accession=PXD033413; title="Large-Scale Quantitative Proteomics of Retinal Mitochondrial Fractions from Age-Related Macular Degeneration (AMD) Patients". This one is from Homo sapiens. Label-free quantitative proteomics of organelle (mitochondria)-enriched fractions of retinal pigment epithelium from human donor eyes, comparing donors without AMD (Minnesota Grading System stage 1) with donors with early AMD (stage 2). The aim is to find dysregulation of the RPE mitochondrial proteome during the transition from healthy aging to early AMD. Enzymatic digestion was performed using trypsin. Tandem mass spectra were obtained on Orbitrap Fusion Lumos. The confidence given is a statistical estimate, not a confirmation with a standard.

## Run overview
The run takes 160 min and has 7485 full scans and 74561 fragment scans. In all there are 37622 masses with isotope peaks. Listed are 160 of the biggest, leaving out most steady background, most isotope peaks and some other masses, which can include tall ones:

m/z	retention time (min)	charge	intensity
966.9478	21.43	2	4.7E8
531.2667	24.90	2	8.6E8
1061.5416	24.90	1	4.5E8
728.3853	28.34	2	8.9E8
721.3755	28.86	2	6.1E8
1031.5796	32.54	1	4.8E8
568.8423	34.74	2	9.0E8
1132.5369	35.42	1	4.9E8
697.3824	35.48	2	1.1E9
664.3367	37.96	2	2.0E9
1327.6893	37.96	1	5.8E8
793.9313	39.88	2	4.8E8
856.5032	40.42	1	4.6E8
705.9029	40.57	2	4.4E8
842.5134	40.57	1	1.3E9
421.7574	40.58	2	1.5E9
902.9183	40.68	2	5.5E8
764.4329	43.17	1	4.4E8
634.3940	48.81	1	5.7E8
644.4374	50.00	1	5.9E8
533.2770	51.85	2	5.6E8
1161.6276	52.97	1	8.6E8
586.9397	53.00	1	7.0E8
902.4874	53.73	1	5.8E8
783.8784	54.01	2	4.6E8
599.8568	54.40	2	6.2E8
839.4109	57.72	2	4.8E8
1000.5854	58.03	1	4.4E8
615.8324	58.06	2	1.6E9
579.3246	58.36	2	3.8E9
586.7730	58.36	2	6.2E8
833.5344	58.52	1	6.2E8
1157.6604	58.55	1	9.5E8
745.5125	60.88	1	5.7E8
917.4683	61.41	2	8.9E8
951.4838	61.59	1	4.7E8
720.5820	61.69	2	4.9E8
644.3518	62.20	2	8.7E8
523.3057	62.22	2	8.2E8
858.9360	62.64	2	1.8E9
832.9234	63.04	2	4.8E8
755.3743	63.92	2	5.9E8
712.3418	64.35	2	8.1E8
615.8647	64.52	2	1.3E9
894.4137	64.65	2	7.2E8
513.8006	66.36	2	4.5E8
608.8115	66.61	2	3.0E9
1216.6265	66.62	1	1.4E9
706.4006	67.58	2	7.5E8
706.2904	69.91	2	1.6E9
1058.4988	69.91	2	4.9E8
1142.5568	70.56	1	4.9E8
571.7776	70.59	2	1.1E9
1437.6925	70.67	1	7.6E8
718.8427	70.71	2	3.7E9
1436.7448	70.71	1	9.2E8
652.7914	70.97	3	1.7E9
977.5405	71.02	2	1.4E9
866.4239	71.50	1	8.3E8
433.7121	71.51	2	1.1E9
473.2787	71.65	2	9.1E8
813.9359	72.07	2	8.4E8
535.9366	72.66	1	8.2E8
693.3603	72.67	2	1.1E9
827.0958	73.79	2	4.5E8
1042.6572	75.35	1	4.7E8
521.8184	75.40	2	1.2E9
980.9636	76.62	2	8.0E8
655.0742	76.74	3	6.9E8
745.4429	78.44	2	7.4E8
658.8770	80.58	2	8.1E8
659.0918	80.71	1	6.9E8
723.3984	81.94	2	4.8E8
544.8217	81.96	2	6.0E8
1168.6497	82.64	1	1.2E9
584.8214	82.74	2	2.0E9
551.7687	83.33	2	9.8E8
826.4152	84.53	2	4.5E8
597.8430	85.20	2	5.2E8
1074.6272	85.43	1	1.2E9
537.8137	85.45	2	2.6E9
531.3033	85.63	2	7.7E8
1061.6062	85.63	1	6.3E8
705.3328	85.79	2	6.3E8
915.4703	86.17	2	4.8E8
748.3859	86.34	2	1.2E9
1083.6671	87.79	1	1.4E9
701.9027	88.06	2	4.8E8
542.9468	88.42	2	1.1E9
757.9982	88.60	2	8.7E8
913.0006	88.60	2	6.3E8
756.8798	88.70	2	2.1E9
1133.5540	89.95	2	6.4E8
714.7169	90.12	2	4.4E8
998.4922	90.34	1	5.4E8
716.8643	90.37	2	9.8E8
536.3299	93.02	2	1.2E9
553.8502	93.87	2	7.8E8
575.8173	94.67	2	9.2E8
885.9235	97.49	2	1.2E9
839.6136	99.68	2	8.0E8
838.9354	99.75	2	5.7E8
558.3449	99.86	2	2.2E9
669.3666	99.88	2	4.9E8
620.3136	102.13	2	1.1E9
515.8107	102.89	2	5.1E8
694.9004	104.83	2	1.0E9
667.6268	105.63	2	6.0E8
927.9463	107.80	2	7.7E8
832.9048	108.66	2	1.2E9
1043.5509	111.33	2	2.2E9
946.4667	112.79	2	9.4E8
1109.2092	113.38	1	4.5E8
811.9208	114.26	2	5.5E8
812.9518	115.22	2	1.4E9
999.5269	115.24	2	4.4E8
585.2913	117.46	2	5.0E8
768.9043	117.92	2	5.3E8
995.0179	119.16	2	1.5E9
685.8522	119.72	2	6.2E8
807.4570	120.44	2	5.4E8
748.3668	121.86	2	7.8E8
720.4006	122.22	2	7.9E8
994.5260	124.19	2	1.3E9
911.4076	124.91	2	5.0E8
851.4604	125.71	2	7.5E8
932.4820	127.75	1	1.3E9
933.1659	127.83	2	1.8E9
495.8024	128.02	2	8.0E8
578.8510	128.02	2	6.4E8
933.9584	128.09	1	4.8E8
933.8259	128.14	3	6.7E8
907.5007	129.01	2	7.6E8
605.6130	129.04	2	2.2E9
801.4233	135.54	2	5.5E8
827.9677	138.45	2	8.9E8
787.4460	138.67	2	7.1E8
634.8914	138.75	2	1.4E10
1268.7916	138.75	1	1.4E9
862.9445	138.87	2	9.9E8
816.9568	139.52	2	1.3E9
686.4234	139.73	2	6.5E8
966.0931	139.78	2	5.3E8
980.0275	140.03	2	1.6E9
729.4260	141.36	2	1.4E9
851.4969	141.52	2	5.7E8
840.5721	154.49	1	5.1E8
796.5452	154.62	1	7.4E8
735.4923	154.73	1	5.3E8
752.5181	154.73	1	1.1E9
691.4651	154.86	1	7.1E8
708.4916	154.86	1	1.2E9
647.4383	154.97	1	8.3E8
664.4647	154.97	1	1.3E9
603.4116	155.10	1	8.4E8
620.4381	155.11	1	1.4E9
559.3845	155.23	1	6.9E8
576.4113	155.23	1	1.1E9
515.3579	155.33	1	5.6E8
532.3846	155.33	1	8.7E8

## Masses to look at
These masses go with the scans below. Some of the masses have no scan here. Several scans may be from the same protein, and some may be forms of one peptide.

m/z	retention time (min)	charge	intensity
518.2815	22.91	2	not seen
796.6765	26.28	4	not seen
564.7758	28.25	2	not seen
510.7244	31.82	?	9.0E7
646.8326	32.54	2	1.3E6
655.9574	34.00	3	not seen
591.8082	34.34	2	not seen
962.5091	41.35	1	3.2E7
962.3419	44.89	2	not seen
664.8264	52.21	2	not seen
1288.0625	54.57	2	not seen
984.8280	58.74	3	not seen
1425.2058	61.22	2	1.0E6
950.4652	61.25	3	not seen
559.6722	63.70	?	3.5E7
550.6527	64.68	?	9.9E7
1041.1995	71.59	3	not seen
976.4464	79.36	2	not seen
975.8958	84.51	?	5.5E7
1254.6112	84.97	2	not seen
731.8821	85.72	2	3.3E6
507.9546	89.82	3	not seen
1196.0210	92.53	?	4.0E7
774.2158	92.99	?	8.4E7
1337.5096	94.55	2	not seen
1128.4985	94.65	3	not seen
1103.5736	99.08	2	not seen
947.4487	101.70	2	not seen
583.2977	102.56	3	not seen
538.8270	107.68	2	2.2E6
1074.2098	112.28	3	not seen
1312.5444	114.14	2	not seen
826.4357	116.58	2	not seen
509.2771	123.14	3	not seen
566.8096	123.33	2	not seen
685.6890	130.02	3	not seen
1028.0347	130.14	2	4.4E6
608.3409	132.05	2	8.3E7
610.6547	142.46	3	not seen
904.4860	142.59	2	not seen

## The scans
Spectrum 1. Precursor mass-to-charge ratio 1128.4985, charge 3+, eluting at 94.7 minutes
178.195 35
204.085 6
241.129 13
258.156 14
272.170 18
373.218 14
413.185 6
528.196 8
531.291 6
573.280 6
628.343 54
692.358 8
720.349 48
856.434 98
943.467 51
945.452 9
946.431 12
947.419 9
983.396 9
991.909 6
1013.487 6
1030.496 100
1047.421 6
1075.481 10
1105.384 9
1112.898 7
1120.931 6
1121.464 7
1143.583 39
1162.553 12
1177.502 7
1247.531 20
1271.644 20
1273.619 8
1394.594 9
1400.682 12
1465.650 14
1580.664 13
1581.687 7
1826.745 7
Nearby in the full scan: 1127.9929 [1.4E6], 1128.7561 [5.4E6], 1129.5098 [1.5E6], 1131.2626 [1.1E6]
Proposed sequence: no reliable match
Several fragments fit a peptide of similar m/z: TRPSMFPEEGDFADEDSAEQLSSPMPSATPR, charge 3, m/z 1128.16; its peaks: 258.156 is b2 | 272.170 is y2 | 373.218 is y3 | 531.291 is y5 | 573.280 is b5 | 628.343 is y6 | 720.349 is b6 | 856.434 is y8 | 943.467 is y9 | 1030.496 is y10 | 1075.481 is b9 | 1143.583 is y11 | 1247.531 is b11 | 1271.644 is y12 | 1400.682 is y13 | 1465.650 is b13 | 1580.664 is b14

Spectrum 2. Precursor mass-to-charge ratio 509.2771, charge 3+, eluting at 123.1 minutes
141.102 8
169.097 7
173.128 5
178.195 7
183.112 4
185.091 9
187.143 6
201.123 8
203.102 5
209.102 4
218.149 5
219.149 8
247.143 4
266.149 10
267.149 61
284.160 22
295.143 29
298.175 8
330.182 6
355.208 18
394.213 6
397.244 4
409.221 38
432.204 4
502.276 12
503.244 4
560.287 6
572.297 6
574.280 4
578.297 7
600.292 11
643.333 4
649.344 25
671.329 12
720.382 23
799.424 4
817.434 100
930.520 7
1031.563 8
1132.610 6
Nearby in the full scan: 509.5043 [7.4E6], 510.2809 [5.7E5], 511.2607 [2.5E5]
Proposed sequence: FFVTTLPAFFHAK
How sure: very high, 99%
Protein: Thioredoxin-related transmembrane protein 4 (TMX4, Q9H1E5)
Marked peaks: 141.102 is internal PA-28 | 169.097 is internal PA | 185.091 is internal TT-18 | 201.123 is y2-17 | 203.102 is internal TT | 209.102 is internal HA | 218.149 is y2 | 219.149 is internal FV-28 | 247.143 is internal FV | 267.149 is a2 | 295.143 is b2 | 355.208 is y3 | 394.213 is b3 | 409.221 is y7^2 | 432.204 is internal FFH | 502.276 is y4 | 578.297 is b5-18 | 600.292 is internal PAFFH | 649.344 is y5 | 671.329 is internal PAFFHA | 720.382 is y6 | 817.434 is y7 | 930.520 is y8 | 1031.563 is y9 | 1132.610 is y10

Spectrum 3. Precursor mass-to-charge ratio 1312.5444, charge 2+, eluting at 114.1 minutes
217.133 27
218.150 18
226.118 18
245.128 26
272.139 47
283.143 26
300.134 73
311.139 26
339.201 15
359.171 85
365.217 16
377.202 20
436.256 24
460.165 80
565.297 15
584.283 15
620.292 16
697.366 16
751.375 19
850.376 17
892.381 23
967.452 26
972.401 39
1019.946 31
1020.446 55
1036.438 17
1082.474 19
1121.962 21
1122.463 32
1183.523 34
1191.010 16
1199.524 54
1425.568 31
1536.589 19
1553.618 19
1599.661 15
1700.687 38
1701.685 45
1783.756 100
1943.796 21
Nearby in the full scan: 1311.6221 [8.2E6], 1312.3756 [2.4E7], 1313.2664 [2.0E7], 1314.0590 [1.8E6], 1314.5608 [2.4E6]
Proposed sequence: FYAPW(ox)C(cam)PSC(cam)QQTDSEWEAFAK
How sure: low, 50%
Alternative assignments: FYAP(ox)WC(cam)PSC(cam)QQTDSEWEAFAK - very low, 25%
Too few site-determining ions to place the modification firmly.
Protein: Thioredoxin-related transmembrane protein 4 (TMX4, Q9H1E5), if the peptide is right
Marked peaks (best match): 218.150 is y2 | 283.143 is a2 | 311.139 is b2 | 365.217 is y3 | 436.256 is y4 | 460.165 is internal PW(ox)C(cam) | 565.297 is y5 | 751.375 is y6 | 892.381 is y15^2 | 967.452 is y8 | 972.401 is y16^2 | 1082.474 is y9 | 1121.962 is y18^2 | 1122.463 is y18^2 iso1 | 1183.523 is y10 | 1599.661 is y13 | 1783.756 is y15 | 1943.796 is y16

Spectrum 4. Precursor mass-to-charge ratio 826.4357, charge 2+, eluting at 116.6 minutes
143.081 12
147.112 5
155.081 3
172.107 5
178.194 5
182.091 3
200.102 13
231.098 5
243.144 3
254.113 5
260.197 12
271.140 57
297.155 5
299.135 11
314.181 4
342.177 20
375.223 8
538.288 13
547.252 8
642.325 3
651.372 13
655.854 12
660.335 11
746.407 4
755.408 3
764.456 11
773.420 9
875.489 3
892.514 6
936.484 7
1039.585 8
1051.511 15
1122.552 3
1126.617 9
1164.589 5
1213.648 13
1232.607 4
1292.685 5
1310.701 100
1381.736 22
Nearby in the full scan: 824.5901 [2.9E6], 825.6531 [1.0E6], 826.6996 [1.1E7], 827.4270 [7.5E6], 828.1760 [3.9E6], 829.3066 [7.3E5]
Proposed sequence: AAQAPSSFQLLYDLK
How sure: very high, 99%
Protein: C-1-tetrahydrofolate synthase, cytoplasmic (MTHFD1, P11586)
Marked peaks: 143.081 is b2 | 147.112 is y1 | 172.107 is internal AQ-28 | 200.102 is internal AQ | 243.144 is a3 | 254.113 is b3-17 | 260.197 is y2 | 271.140 is b3 | 297.155 is internal QAP | 314.181 is a4 | 342.177 is b4 | 375.223 is y3 | 538.288 is y4 | 547.252 is internal PSSFQ | 651.372 is y5 | 655.854 is y11^2 | 660.335 is internal PSSFQL | 755.408 is y13^2 | 764.456 is y6 | 875.489 is y7-17 | 892.514 is y7 | 1039.585 is y8 | 1126.617 is y9 | 1213.648 is y10 | 1292.685 is y11-18 | 1310.701 is y11 | 1381.736 is y12

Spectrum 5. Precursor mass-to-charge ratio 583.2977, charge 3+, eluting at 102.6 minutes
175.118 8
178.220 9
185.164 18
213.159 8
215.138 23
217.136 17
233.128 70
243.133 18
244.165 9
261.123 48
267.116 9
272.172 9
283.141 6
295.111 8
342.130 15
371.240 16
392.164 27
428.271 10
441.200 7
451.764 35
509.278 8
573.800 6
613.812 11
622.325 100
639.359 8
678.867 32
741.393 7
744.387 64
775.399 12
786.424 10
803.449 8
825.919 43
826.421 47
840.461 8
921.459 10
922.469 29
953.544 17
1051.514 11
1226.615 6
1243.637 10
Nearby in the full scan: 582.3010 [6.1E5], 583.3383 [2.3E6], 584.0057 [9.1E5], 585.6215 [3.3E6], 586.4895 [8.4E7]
Proposed sequence: PYMLPEDVFVERPR
How sure: very high, 99%
Protein: Protein EFR3 homolog B (EFR3B, Q9Y2G0)
Marked peaks: 175.118 is y1 | 233.128 is a2 | 261.123 is b2 | 267.116 is internal YM-28 | 272.172 is y2 | 295.111 is internal YM | 342.130 is internal PED | 392.164 is b3 | 428.271 is y3 | 441.200 is internal PEDV | 451.764 is y7^2 | 509.278 is y8^2 | 573.800 is y9^2 | 613.812 is y10-17^2 | 622.325 is y10^2 | 639.359 is y5-17 | 678.867 is y11^2 | 744.387 is y12^2 | 786.424 is y6-17 | 803.449 is y6 | 825.919 is y13^2 | 826.421 is y13^2 iso1 | 1226.615 is y10-17 | 1243.637 is y10

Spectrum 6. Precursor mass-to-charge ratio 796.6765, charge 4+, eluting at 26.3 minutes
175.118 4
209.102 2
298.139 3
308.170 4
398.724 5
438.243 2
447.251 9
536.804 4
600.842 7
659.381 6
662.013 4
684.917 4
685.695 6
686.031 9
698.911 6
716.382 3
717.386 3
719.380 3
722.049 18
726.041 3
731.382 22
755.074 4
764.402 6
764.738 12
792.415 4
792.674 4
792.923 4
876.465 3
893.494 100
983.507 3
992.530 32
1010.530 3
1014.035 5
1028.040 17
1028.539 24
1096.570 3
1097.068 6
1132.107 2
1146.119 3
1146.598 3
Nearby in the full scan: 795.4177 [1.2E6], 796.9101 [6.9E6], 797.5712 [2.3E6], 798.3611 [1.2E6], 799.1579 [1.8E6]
Proposed sequence: RPVRPHTVEKPVPSSSGGDAHVPHGSQVIR
How sure: high, 90%
Protein: Presequence protease, mitochondrial (PITRM1, Q5JRX3)
Marked peaks: 175.118 is y1 | 209.102 is internal AH | 308.170 is internal AHV | 398.724 is y7^2 | 438.243 is y8-18^2 | 447.251 is y8^2 | 536.804 is b9^2 | 659.381 is y6 | 662.013 is b19^3 | 685.695 is b20^3 | 686.031 is b20^3 iso1 | 698.911 is b12^2 | 731.382 is b21^3 | 764.402 is b22^3 | 764.738 is b22^3 iso1 | 792.415 is p-17^4 | 876.465 is y8-17 | 893.494 is y8 | 983.507 is b19-18^2 | 1028.040 is b20^2 | 1028.539 is b20^2 iso1 | 1096.570 is b21^2 | 1097.068 is b21^2 iso1

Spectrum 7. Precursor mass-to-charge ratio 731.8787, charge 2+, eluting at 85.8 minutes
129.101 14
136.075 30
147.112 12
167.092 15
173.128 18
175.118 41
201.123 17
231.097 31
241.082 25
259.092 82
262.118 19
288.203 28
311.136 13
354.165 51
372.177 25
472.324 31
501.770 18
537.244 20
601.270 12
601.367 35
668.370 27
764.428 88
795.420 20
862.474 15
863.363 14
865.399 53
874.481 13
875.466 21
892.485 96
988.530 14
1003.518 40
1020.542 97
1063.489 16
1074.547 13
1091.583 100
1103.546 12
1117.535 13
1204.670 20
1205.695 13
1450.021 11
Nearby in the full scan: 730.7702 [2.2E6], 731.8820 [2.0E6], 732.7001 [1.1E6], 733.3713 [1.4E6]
Proposed sequence: EELAQQYEAILR
How sure: very high, 99%
Protein: Synaptic vesicle glycoprotein 2A (SV2A, Q7L0J3)
Marked peaks: 136.075 is immonium Y | 175.118 is y1 | 231.097 is a2 | 241.082 is b2-18 | 259.092 is b2 | 288.203 is y2 | 354.165 is b3-18 | 372.177 is b3 | 472.324 is y4 | 501.770 is y8-18^2 | 601.367 is y5 | 764.428 is y6 | 874.481 is y7-18 | 875.466 is y7-17 | 892.485 is y7 | 1003.518 is y8-17 | 1020.542 is y8 | 1074.547 is y9-17 | 1091.583 is y9 | 1204.670 is y10

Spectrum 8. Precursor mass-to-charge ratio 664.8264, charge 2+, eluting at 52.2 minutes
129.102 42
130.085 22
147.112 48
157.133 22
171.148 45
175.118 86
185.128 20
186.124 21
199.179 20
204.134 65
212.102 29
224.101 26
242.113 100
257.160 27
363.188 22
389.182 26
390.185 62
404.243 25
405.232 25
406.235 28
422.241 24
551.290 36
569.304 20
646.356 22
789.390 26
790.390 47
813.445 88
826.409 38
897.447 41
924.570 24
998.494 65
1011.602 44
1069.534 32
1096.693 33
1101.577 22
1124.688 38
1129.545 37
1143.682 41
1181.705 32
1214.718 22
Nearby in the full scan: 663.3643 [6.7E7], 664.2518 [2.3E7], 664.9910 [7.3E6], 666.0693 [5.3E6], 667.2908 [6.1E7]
Proposed sequence: ASTATAEQFFQK
How sure: very high, 99%
Protein: Protein kinase C-binding protein NELL2 (NELL2, Q99435)
Marked peaks: 129.102 is y1-18 | 130.085 is y1-17 | 147.112 is y1 | 242.113 is b3-18 | 257.160 is y2-18 | 422.241 is y3 | 569.304 is y4 | 826.409 is y6 | 897.447 is y7 | 998.494 is y8 | 1069.534 is y9

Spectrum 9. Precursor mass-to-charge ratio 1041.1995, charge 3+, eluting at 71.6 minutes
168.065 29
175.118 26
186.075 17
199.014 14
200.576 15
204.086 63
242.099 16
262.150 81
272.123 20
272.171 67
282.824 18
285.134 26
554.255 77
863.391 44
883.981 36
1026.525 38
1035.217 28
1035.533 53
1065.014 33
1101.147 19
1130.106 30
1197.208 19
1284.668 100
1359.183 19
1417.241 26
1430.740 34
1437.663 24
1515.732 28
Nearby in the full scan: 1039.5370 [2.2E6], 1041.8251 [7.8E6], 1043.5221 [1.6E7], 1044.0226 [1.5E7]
Proposed sequence: STTVTFTVRPGTSQPITLQSRPPDYESR
How sure: low, 60%
Protein: SH3 and multiple ankyrin repeat domains protein 2 (SHANK2, Q9UPX8), if the peptide is right
Marked peaks: 175.118 is y1 | 262.150 is y2 | 272.123 is b3-18 | 554.255 is y4 | 863.391 is y7 | 1035.533 is p-17^3 | 1130.106 is b21^2 | 1284.668 is b24^2

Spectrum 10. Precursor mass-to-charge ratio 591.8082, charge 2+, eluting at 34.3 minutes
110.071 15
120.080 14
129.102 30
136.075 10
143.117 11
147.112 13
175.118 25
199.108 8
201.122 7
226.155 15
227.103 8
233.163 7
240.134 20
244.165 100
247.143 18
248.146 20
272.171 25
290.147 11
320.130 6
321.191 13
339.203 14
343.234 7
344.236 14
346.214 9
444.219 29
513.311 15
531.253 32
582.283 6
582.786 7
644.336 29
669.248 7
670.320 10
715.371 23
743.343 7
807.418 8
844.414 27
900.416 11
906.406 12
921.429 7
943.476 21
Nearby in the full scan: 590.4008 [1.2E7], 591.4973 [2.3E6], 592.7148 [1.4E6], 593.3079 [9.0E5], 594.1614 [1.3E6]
Proposed sequence: (pyro)-QKVEALSPGDR
How sure: very high, 99%
Protein: Presequence protease, mitochondrial (PITRM1, Q5JRX3)
Marked peaks: 175.118 is y1 | 240.134 is b2 | 290.147 is y2 | 321.191 is b3-18 | 339.203 is b3 | 444.219 is y4 | 531.253 is y5 | 644.336 is y6 | 715.371 is y7 | 844.414 is y8 | 943.476 is y9

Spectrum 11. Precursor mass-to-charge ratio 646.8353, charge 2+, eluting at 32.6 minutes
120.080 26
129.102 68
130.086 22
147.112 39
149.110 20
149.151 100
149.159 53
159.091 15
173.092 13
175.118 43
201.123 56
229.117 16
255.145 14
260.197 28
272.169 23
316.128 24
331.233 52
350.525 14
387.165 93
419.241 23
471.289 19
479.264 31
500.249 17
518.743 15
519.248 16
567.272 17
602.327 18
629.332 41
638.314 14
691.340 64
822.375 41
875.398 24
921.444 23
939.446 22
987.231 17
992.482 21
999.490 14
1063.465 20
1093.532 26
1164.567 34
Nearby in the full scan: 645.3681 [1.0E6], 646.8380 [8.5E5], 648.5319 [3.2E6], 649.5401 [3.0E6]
Proposed sequence: KATAVMPDGQFK
How sure: very high, 99%
Protein: Peroxiredoxin-1 (PRDX1, Q06830)
Marked peaks: 120.080 is immonium F | 129.102 is y1-18 | 130.086 is y1-17 | 147.112 is y1 | 471.289 is b5 | 479.264 is y4 | 500.249 is b10^2 | 602.327 is b6 | 638.314 is p-17^2 | 691.340 is y6 | 822.375 is y7 | 921.444 is y8 | 992.482 is y9 | 999.490 is b10 | 1093.532 is y10 | 1164.567 is y11

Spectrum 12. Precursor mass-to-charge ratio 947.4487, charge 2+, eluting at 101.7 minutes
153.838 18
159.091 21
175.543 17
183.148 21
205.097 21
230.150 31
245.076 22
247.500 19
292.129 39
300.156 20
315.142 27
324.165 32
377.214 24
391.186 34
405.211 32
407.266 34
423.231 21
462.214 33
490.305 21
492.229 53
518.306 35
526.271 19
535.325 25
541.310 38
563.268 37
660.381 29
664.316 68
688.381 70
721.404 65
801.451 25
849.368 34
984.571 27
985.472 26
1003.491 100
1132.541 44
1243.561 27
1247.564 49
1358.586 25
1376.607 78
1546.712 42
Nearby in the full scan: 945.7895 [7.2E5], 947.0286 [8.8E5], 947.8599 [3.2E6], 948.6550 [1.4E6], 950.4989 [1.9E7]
Proposed sequence: LSFGLEDEPLETATKEN(deam)
How sure: very high, 99%
Protein: Erlin-2 (ERLIN2, O94905)
Marked peaks: 205.097 is internal FG | 230.150 is internal TK | 245.076 is y2-18 | 292.129 is internal SFG | 300.156 is internal GLE | 391.186 is y3 | 405.211 is b4 | 490.305 is a5 | 492.229 is y4 | 518.306 is b5 | 563.268 is y5 | 664.316 is y6 | 985.472 is y9-18 | 1003.491 is y9 | 1132.541 is y10 | 1247.564 is y11 | 1358.586 is y12-18 | 1376.607 is y12 | 1546.712 is y14

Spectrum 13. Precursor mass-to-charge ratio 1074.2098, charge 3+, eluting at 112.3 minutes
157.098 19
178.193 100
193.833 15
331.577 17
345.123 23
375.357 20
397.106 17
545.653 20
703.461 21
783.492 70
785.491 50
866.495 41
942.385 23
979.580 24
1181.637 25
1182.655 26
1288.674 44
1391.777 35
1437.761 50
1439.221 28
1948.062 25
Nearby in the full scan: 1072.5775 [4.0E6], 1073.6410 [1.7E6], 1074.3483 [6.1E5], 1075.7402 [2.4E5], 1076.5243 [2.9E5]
Proposed sequence: SPC(cam)PSNPITRPAYQGSNPISDIWAIHALR as its M+2 isotope
How sure: low, 60%
Protein: Hydroxyacid-oxoacid transhydrogenase, mitochondrial (ADHFE1, Q8IWW8), if the peptide is right
Marked peaks: 157.098 is a2 | 345.123 is b3 | 866.495 is y7 | 979.580 is y8 | 1181.637 is y10 | 1288.674 is y23^2 | 1391.777 is y12 | 1437.761 is y26^2

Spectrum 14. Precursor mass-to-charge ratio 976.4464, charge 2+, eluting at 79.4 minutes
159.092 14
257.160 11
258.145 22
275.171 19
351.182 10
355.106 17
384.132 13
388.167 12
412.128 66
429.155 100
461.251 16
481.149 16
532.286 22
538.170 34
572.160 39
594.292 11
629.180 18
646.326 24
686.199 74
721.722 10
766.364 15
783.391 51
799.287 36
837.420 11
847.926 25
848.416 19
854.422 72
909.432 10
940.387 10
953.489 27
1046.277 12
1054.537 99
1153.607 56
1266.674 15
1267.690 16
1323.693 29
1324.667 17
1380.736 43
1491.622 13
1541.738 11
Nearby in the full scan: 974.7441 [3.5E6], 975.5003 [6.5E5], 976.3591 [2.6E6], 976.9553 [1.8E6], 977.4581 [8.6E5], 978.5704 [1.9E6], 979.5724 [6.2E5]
Proposed sequence: C(pyrocam)GGPGC(cam)GGLVTVAHNAWQK
How sure: moderate, 70%
Protein: Laminin subunit beta-1 (LAMB1, P07942), if the peptide is right
Marked peaks: 159.092 is immonium W | 257.160 is y2-18 | 258.145 is y2-17 | 275.171 is y2 | 355.106 is b4 | 384.132 is a5 | 412.128 is b5 | 429.155 is internal PGC(cam)GG | 461.251 is y3 | 532.286 is y4 | 572.160 is b6 | 629.180 is b7 | 646.326 is y5 | 686.199 is b8 | 766.364 is y6-17 | 783.391 is y6 | 799.287 is b9 | 847.926 is y16^2 | 854.422 is y7 | 953.489 is y8 | 1054.537 is y9 | 1153.607 is y10 | 1266.674 is y11 | 1323.693 is y12 | 1380.736 is y13 | 1491.622 is b16

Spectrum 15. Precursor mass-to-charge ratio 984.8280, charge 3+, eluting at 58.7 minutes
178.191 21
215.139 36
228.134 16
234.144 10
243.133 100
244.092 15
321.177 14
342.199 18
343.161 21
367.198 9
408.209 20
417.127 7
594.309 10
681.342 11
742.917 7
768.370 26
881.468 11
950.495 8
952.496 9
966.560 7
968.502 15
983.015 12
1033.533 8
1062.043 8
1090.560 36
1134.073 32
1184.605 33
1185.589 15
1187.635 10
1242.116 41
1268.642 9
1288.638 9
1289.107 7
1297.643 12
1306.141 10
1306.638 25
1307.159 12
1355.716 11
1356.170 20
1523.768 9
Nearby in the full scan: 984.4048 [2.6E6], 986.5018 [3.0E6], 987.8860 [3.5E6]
Proposed sequence: IEVQDTSGGTTALRPSASTQALSSSVSSSK
How sure: very high, 99%
Protein: DNA damage-binding protein 1 (DDB1, Q16531)
Marked peaks: 215.139 is a2 | 228.134 is internal VQ | 234.144 is y2 | 243.133 is b2 | 244.092 is internal QD | 321.177 is y3 | 342.199 is b3 | 343.161 is internal VQD | 408.209 is y4 | 594.309 is y6 | 681.342 is y7 | 768.370 is y8 | 881.468 is y9 | 952.496 is y10 | 983.015 is y20^2 | 1033.533 is y21^2 | 1062.043 is y22^2 | 1090.560 is y23^2 | 1134.073 is y24^2 | 1184.605 is y25^2 | 1242.116 is y26^2 | 1268.642 is y13 | 1297.643 is y27-17^2 | 1306.141 is y27^2 | 1306.638 is y27^2 iso1 | 1523.768 is y16

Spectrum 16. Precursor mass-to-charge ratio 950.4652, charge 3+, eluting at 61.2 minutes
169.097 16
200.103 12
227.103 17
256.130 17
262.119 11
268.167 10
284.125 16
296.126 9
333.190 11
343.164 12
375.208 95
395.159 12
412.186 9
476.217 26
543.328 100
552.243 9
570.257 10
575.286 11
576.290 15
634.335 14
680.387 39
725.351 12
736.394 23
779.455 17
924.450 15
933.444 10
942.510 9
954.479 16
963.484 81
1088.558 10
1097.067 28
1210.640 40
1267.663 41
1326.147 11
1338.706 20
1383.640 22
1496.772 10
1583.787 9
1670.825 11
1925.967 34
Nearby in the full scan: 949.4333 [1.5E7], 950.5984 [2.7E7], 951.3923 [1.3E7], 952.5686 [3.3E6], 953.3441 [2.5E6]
Proposed sequence: AQGPESSPAVPSASSGTAGPGNYVHPLTGR
How sure: very high, 99%
Protein: SH3 and multiple ankyrin repeat domains protein 2 (SHANK2, Q9UPX8)
Marked peaks: 169.097 is internal PA | 200.103 is b2 | 227.103 is internal PE | 256.130 is internal SPA | 268.167 is internal PAV | 284.125 is internal GPE | 333.190 is y3 | 343.164 is internal SSPA | 412.186 is internal QGPE | 543.328 is y5 | 552.243 is b6-18 | 570.257 is b6 | 634.335 is y12^2 | 680.387 is y6 | 779.455 is y7 | 924.450 is b10 | 942.510 is y8 | 954.479 is y20-18^2 | 963.484 is y20^2 | 1088.558 is y23-17^2 | 1097.067 is y23^2 | 1210.640 is y11 | 1267.663 is y12 | 1338.706 is y13 | 1496.772 is y15 | 1583.787 is y16 | 1670.825 is y17 | 1925.967 is y20

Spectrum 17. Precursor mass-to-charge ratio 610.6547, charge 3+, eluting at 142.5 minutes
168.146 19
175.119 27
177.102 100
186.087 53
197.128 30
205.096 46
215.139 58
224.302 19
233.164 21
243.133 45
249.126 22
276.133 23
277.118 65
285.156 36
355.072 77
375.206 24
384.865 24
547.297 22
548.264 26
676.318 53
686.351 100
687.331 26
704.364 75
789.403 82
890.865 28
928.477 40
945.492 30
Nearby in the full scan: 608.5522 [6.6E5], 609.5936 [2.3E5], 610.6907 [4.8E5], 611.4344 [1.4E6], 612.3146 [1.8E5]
Proposed sequence: ANVISELNSILQQMNR
How sure: high, 90%
Protein: SH3 and multiple ankyrin repeat domains protein 2 (SHANK2, Q9UPX8)
Marked peaks: 175.119 is y1 | 186.087 is b2 | 285.156 is b3 | 548.264 is y4 | 676.318 is y5 | 789.403 is y6 | 928.477 is b9

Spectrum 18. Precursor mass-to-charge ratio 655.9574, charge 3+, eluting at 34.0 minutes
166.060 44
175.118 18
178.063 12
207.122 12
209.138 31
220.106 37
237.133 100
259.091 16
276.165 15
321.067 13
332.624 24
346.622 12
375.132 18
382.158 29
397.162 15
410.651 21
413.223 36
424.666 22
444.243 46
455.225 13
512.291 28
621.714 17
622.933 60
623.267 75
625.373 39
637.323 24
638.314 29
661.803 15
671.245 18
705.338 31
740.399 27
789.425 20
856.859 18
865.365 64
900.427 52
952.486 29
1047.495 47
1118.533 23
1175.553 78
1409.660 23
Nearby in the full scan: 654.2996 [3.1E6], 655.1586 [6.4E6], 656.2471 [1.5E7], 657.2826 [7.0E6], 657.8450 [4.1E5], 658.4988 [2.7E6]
Proposed sequence: VHC(cam)C(cam)PHGAFC(cam)DLVHTR
How sure: very high, 99%
Protein: Progranulin (GRN, P28799)
Marked peaks: 175.118 is y1 | 209.138 is a2 | 237.133 is b2 | 276.165 is y2 | 321.067 is internal C(cam)C(cam) | 397.162 is b3 | 413.223 is y3 | 424.666 is b7^2 | 512.291 is y4 | 622.933 is y15^3 | 623.267 is y15^3 iso1 | 625.373 is y5 | 671.245 is b11^2 | 705.338 is y12^2 | 740.399 is y6 | 856.859 is y14-17^2 | 865.365 is y14^2 | 900.427 is y7 | 1047.495 is y8 | 1118.533 is y9 | 1175.553 is y10 | 1409.660 is y12

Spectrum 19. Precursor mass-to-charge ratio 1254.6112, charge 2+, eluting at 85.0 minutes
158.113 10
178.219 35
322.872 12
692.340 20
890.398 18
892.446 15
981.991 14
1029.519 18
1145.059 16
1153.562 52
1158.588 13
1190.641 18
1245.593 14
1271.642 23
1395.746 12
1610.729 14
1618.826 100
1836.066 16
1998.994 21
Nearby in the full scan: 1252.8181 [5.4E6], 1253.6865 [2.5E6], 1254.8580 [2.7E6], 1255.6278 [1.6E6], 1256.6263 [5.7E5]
Proposed sequence: TTPMDSTGVPHILEHTVLC(cam)GSQK
How sure: high, 90%
Protein: Presequence protease, mitochondrial (PITRM1, Q5JRX3)
Marked peaks: 692.340 is y6 | 890.398 is b9 | 892.446 is y8 | 981.991 is y18^2 | 1029.519 is y9 | 1145.059 is y21-17^2 | 1153.562 is y21^2 | 1245.593 is p-18^2 | 1271.642 is y11 | 1618.826 is y14

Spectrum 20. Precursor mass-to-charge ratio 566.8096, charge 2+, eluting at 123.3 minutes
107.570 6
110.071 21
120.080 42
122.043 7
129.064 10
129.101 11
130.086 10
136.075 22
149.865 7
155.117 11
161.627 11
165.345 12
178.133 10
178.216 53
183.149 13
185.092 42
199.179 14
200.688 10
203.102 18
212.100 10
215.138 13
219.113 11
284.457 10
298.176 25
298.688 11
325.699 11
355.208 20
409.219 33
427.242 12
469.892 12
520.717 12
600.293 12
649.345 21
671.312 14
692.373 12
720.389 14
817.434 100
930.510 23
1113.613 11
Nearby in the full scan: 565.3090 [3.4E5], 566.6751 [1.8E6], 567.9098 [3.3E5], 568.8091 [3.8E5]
Against scan 2, this peptide measures about 393.20 Da lighter. The peaks in common include scan 2's y3, y5, y6, y7, y7^2 and y8.
Proposed sequence: TTLPAFFHAK
How sure: very high, 99%
Protein: Thioredoxin-related transmembrane protein 4 (TMX4, Q9H1E5)
Marked peaks: 110.071 is immonium H | 120.080 is immonium F | 129.101 is y1-18 | 130.086 is y1-17 | 185.092 is b2-18 | 203.102 is b2 | 215.138 is internal TL | 219.113 is internal AF | 298.176 is b3-18 | 355.208 is y3 | 409.219 is y7^2 | 600.293 is internal PAFFH | 649.345 is y5 | 720.389 is y6 | 817.434 is y7 | 930.510 is y8

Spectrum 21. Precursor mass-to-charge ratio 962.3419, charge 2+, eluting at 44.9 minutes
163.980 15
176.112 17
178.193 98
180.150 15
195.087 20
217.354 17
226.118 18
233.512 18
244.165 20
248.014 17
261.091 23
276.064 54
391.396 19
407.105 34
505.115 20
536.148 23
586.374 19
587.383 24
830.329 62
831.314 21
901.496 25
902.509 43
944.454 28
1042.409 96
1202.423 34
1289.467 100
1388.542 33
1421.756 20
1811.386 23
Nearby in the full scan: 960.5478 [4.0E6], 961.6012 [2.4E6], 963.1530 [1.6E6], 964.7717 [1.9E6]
Proposed sequence: C(cam)DMEVSC(cam)PDGYTC(cam)C(cam)R(me)
How sure: high, 85%
Protein: Progranulin (GRN, P28799)
Marked peaks: 261.091 is internal ME | 276.064 is b2 | 407.105 is b3 | 536.148 is b4 | 830.329 is y6 | 1042.409 is y8 | 1202.423 is y9 | 1289.467 is y10 | 1388.542 is y11

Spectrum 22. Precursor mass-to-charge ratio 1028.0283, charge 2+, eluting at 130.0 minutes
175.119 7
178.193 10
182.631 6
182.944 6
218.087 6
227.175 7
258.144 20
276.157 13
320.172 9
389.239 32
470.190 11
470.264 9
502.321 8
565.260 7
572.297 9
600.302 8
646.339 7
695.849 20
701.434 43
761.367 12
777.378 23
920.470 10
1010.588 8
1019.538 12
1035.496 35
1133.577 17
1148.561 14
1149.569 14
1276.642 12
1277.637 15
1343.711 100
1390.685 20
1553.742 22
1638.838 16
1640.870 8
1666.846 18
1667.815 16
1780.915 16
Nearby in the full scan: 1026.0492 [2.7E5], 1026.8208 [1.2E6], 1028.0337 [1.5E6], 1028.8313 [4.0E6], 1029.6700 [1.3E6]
Proposed sequence: YRGPGIFEDLQNYILEK
How sure: very high, 99%
Protein: Thioredoxin-related transmembrane protein 4 (TMX4, Q9H1E5)
Marked peaks: 227.175 is internal IL | 258.144 is y2-18 | 276.157 is y2 | 320.172 is b2 | 389.239 is y3 | 502.321 is y4 | 695.849 is b12^2 | 777.378 is b13^2 | 920.470 is b8 | 1019.538 is p-17^2 | 1035.496 is b9 | 1148.561 is b10 | 1149.569 is b10 iso1 | 1276.642 is b11 | 1277.637 is b11 iso1 | 1390.685 is b12 | 1553.742 is b13 | 1638.838 is a14 | 1666.846 is b14

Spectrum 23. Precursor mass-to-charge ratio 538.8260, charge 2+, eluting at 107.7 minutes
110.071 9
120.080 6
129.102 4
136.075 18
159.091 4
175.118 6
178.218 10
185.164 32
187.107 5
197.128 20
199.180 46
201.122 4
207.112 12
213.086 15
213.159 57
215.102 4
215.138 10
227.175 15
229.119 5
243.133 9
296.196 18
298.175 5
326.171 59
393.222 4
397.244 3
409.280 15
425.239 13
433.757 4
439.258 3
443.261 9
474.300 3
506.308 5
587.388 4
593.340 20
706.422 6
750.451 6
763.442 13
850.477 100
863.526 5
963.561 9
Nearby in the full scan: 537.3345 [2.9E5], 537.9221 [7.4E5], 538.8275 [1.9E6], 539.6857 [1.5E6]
Proposed sequence: LLSIKEAFR
How sure: very high, 98%
Protein: Condensin complex subunit 3 (NCAPG, Q9BPX3)
Marked peaks: 120.080 is immonium F | 175.118 is y1 | 199.180 is a2 | 201.122 is internal LS | 227.175 is b2 | 296.196 is b3-18 | 393.222 is y3 | 409.280 is b4-18 | 443.261 is b8-17^2 | 763.442 is y6 | 850.477 is y7 | 963.561 is y8

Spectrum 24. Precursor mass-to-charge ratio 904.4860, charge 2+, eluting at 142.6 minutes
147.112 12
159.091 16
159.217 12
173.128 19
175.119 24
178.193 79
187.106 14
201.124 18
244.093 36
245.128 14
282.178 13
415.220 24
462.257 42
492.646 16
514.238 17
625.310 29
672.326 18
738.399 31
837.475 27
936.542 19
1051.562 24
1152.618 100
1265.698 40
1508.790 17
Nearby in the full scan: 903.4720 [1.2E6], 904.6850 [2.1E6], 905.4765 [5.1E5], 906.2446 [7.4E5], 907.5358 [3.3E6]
Proposed sequence: ISVDQITDVVLYSLDK
How sure: very high, 99%
Protein: Arrestin-C (ARR3, P36575)
Marked peaks: 147.112 is y1 | 173.128 is a2 | 187.106 is internal SV | 201.124 is b2 | 244.093 is internal DQ | 282.178 is b3-18 | 415.220 is b4 | 462.257 is y4 | 738.399 is y6 | 837.475 is y7 | 936.542 is y8 | 1051.562 is y9 | 1152.618 is y10 | 1265.698 is y11 | 1508.790 is y13

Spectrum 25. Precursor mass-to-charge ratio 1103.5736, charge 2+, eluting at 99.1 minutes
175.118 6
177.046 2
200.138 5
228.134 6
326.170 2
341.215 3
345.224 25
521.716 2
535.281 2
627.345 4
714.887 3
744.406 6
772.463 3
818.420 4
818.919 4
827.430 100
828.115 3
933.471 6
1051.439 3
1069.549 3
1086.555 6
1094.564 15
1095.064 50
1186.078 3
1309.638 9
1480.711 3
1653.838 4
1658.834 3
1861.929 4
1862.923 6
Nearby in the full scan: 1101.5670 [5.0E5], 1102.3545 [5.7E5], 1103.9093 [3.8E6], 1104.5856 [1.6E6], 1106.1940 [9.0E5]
Proposed sequence: QVLPDPEVLEAVGDRQDGLR
How sure: high, 90%
Protein: Pre-B-cell leukemia transcription factor-interacting protein 1 (PBXIP1, Q96AQ6)
Marked peaks: 175.118 is y1 | 200.138 is a2 | 228.134 is b2 | 326.170 is internal LPD | 341.215 is b3 | 345.224 is y3 | 535.281 is b5-18 | 744.406 is y6 | 818.420 is y15-18^2 | 818.919 is y15-17^2 | 827.430 is y15^2 | 933.471 is y17^2 | 1069.549 is y10-17 | 1086.555 is y10 | 1094.564 is p-18^2 | 1095.064 is p-17^2 | 1653.838 is y15 | 1861.929 is b17 | 1862.923 is b17 iso1

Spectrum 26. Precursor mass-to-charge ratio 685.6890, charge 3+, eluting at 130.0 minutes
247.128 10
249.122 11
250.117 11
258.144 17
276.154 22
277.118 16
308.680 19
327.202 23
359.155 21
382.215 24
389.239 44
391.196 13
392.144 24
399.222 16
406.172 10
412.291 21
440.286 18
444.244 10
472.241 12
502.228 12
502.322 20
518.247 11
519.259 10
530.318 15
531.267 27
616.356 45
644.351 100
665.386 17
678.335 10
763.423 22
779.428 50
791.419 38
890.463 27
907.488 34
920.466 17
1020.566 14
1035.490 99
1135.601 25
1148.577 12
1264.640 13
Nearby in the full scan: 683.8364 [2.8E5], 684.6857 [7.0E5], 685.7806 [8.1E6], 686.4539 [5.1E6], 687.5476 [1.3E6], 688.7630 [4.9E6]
The same neutral mass as scan 22, in a different charge state and at about the same time. Shared peaks include that scan's b8, b9, b10, y2, y3 and y4.
Proposed sequence: YRGPGIFEDLQNYILEK
How sure: very high, 99%
Protein: Thioredoxin-related transmembrane protein 4 (TMX4, Q9H1E5)
Marked peaks: 249.122 is internal FE-28 | 258.144 is y2-18 | 276.154 is y2 | 277.118 is internal FE | 389.239 is y3 | 391.196 is internal NYI | 392.144 is internal FED | 406.172 is internal QNY | 502.322 is y4 | 518.247 is b9^2 | 519.259 is internal LQNY | 531.267 is b5 | 616.356 is a6 | 644.351 is b6 | 665.386 is y5 | 763.423 is a7 | 779.428 is y6 | 791.419 is b7 | 890.463 is b15^2 | 907.488 is y7 | 920.466 is b8 | 1020.566 is y8 | 1035.490 is b9 | 1135.601 is y9 | 1148.577 is b10 | 1264.640 is y10

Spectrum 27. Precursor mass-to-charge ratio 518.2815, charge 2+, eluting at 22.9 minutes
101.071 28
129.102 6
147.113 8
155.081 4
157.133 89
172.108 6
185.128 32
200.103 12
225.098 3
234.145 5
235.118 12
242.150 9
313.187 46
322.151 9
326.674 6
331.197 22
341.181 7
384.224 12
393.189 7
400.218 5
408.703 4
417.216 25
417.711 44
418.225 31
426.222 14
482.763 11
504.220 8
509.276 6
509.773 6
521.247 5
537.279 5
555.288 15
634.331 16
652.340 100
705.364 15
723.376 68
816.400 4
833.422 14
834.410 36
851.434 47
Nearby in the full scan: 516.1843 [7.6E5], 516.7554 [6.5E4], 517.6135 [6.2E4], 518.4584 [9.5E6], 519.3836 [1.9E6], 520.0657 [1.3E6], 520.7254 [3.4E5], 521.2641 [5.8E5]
Proposed sequence: ALQAPHSPSK
How sure: very high, 99%
Protein: Pre-B-cell leukemia transcription factor-interacting protein 1 (PBXIP1, Q96AQ6)
Marked peaks: 101.071 is immonium Q | 129.102 is y1-18 | 147.113 is y1 | 157.133 is a2 | 172.108 is internal QA-28 | 185.128 is b2 | 200.103 is internal QA | 225.098 is internal HS | 234.145 is y2 | 235.118 is internal PH | 242.150 is internal LQ | 313.187 is b3 | 322.151 is internal PHS | 326.674 is y6^2 | 331.197 is y3 | 384.224 is b4 | 393.189 is internal APHS | 400.218 is y4-18 | 417.216 is y8-18^2 | 417.711 is y8-17^2 | 418.225 is y4 | 426.222 is y8^2 | 482.763 is y9^2 | 509.276 is p-18^2 | 509.773 is p-17^2 | 537.279 is y5-18 | 555.288 is y5 | 634.331 is y6-18 | 652.340 is y6 | 705.364 is b7 | 723.376 is y7 | 833.422 is y8-18 | 834.410 is y8-17 | 851.434 is y8

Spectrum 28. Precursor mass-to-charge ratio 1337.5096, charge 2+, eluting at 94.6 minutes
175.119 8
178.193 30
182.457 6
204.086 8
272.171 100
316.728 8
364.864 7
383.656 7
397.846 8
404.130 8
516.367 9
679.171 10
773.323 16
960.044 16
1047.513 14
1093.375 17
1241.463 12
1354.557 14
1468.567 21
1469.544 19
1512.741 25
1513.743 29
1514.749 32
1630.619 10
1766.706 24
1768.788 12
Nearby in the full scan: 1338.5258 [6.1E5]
Proposed sequence: MVC(cam)DC(cam)ENPTVDLFC(cam)C(cam)PEC(cam)DPR
How sure: high, 90%
Protein: Protein kinase C-binding protein NELL2 (NELL2, Q99435)
Marked peaks: 175.119 is y1 | 272.171 is y2 | 773.323 is y6 | 1093.375 is y8 | 1468.567 is y11

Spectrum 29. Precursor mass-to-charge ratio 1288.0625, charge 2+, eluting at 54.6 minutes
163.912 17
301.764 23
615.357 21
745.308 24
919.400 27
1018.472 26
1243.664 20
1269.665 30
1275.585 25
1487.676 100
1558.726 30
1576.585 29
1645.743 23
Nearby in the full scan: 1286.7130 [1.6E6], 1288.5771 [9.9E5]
Proposed sequence: SNSDNNLNASAPDWAVC(cam)STATSHR
How sure: high, 90%
Protein: SH3 and multiple ankyrin repeat domains protein 2 (SHANK2, Q9UPX8)
Marked peaks: 745.308 is b7 | 919.400 is y8 | 1018.472 is y9 | 1275.585 is y11 | 1487.676 is y13 | 1558.726 is y14 | 1645.743 is y15

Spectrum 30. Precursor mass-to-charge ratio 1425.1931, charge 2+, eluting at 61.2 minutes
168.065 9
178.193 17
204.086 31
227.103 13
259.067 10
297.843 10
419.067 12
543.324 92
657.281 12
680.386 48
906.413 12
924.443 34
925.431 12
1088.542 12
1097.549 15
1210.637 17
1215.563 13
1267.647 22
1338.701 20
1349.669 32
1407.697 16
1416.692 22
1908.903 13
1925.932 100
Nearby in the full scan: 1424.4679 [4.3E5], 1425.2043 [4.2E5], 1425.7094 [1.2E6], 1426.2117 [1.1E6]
Same neutral mass as scan 16, at another charge and at about the same time. Shared peaks include that scan's b10, y5, y6, y11, y12, y13 and y20.
Proposed sequence: AQGPESSPAVPSASSGTAGPGNYVHPLTGR
How sure: low, 60%
Protein: SH3 and multiple ankyrin repeat domains protein 2 (SHANK2, Q9UPX8), if the peptide is right
Marked peaks: 227.103 is internal PE | 543.324 is y5 | 657.281 is b7 | 680.386 is y6 | 924.443 is b10 | 1088.542 is y23-17^2 | 1210.637 is y11 | 1267.647 is y12 | 1338.701 is y13 | 1416.692 is p-17^2 | 1908.903 is y20-17 | 1925.932 is y20

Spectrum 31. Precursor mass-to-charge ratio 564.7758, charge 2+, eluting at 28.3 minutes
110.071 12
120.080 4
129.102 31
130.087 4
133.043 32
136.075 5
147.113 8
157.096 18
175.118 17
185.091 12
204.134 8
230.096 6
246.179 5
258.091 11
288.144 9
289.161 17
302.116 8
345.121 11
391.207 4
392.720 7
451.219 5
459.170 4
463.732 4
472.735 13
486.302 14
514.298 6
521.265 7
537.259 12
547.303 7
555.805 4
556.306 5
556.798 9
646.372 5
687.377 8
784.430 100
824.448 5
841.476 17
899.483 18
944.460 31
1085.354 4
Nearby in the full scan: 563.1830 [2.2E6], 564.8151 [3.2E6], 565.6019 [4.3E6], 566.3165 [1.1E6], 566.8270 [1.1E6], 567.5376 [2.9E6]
Proposed sequence: SPC(cam)PSNPITR
How sure: very high, 99%
Protein: Hydroxyacid-oxoacid transhydrogenase, mitochondrial (ADHFE1, Q8IWW8)
Marked peaks: 133.043 is immonium C(cam) | 157.096 is a2 | 175.118 is y1 | 185.091 is b2 | 230.096 is internal PC(cam)-28 | 258.091 is internal PC(cam) | 345.121 is b3 | 392.720 is y7^2 | 463.732 is y8-18^2 | 472.735 is y8^2 | 486.302 is y4 | 521.265 is y9^2 | 687.377 is y6 | 784.430 is y7 | 944.460 is y8

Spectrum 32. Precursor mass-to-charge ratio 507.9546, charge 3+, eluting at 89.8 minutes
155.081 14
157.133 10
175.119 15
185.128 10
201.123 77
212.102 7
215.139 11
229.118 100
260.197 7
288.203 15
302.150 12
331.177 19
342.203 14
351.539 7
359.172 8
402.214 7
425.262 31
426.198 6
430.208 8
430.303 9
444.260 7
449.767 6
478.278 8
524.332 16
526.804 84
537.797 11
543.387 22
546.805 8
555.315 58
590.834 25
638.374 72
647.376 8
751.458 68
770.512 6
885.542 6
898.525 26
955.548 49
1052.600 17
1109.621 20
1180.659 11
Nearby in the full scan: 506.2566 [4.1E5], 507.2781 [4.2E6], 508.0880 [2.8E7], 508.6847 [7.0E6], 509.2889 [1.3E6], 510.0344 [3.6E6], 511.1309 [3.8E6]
Proposed sequence: VEIAGPGFINVHLR
How sure: very high, 99%
Protein: Arginine--tRNA ligase, cytoplasmic (RARS1, P54136)
Marked peaks: 155.081 is internal GP | 157.133 is internal IA-28 | 175.119 is y1 | 185.128 is internal IA | 201.123 is a2 | 212.102 is internal GPG | 229.118 is b2 | 288.203 is y2 | 302.150 is internal PGF | 342.203 is b3 | 359.172 is internal GPGF | 425.262 is y3 | 449.767 is y7^2 | 478.278 is y8^2 | 524.332 is y4 | 526.804 is y9^2 | 546.805 is y10-17^2 | 555.315 is y10^2 | 590.834 is y11^2 | 638.374 is y5 | 647.376 is y12^2 | 751.458 is y6 | 898.525 is y7 | 955.548 is y8 | 1052.600 is y9 | 1109.621 is y10 | 1180.659 is y11
Likely interfering peptide: AGDNILAVLK, charge 2, m/z 507.30; its peaks: 260.197 is y2 | 430.303 is y4 | 543.387 is y5 | 770.512 is y7 | 885.542 is y8

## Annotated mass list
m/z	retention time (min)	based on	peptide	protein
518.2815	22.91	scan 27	ALQAPHSPSK	PBXIP1
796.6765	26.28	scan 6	RPVRPHTVEKPVPSSSGGDAHVPHGSQVIR	PITRM1
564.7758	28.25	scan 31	SPC(cam)PSNPITR	ADHFE1
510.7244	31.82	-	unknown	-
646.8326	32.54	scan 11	KATAVMPDGQFK	PRDX1
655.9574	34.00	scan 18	VHC(cam)C(cam)PHGAFC(cam)DLVHTR	GRN
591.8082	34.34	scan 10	(pyro)-QKVEALSPGDR	PITRM1
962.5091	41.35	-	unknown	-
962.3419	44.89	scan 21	C(cam)DMEVSC(cam)PDGYTC(cam)C(cam)R(me)	GRN
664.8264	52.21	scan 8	ASTATAEQFFQK	NELL2
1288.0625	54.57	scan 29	SNSDNNLNASAPDWAVC(cam)STATSHR	SHANK2
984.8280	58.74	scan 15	IEVQDTSGGTTALRPSASTQALSSSVSSSK	DDB1
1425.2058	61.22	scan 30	AQGPESSPAVPSASSGTAGPGNYVHPLTGR (uncertain)	SHANK2, if the peptide is right
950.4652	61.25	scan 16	AQGPESSPAVPSASSGTAGPGNYVHPLTGR	SHANK2
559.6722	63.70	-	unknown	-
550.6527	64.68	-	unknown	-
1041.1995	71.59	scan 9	STTVTFTVRPGTSQPITLQSRPPDYESR (uncertain)	SHANK2, if the peptide is right
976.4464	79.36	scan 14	C(pyrocam)GGPGC(cam)GGLVTVAHNAWQK (uncertain)	LAMB1, if the peptide is right
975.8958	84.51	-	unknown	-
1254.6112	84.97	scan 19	TTPMDSTGVPHILEHTVLC(cam)GSQK	PITRM1
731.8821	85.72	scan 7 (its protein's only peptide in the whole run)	EELAQQYEAILR	SV2A (rests on one peptide)
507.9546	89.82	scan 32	VEIAGPGFINVHLR	RARS1
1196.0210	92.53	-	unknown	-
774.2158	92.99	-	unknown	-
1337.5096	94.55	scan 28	MVC(cam)DC(cam)ENPTVDLFC(cam)C(cam)PEC(cam)DPR	NELL2
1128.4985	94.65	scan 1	unknown	-
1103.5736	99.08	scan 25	QVLPDPEVLEAVGDRQDGLR	PBXIP1
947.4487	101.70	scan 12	LSFGLEDEPLETATKEN(deam)	ERLIN2
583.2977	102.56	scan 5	PYMLPEDVFVERPR	EFR3B
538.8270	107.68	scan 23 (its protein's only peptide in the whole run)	LLSIKEAFR	NCAPG (rests on one peptide)
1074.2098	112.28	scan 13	SPC(cam)PSNPITRPAYQGSNPISDIWAIHALR as its M+2 isotope (uncertain)	ADHFE1, if the peptide is right
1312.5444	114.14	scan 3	FYAPW(ox)C(cam)PSC(cam)QQTDSEWEAFAK (uncertain)	TMX4, if the peptide is right
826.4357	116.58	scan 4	AAQAPSSFQLLYDLK	MTHFD1
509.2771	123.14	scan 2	FFVTTLPAFFHAK	TMX4
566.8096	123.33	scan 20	TTLPAFFHAK	TMX4
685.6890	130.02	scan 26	YRGPGIFEDLQNYILEK	TMX4
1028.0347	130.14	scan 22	YRGPGIFEDLQNYILEK	TMX4
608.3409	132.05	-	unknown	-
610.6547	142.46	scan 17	ANVISELNSILQQMNR	SHANK2
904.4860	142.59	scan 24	ISVDQITDVVLYSLDK	ARR3

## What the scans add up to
- Scans 2, 20, 22 and 26: 3 peptides of Thioredoxin-related transmembrane protein 4 (TMX4, Q9H1E5). These scans cover residues 103-115 and 122-138 of its 349 residues. Scan 3 may belong here too.
- Scans 6, 10 and 19: 3 peptides of Presequence protease, mitochondrial (PITRM1, Q5JRX3). These scans cover residues 94-116, 524-534 and 811-840 of its 1037 residues.
- Scans 8 and 28: 2 peptides of Protein kinase C-binding protein NELL2 (NELL2, Q99435). These scans cover residues 69-80 and 675-695 of its 816 residues.
- Scans 16, 17 and 29: 3 peptides of SH3 and multiple ankyrin repeat domains protein 2 (SHANK2, Q9UPX8). These scans cover residues 420-443, 1179-1208 and 1621-1636 of its 1849 residues. Scans 9 and 30 may belong here too.
- Scans 18 and 21: 2 peptides of Progranulin (GRN, P28799). These scans cover residues 162-177 and 284-298 of its 593 residues.
- Scans 25 and 27: 2 peptides of Pre-B-cell leukemia transcription factor-interacting protein 1 (PBXIP1, Q96AQ6). These scans cover residues 37-46 and 231-250 of its 731 residues.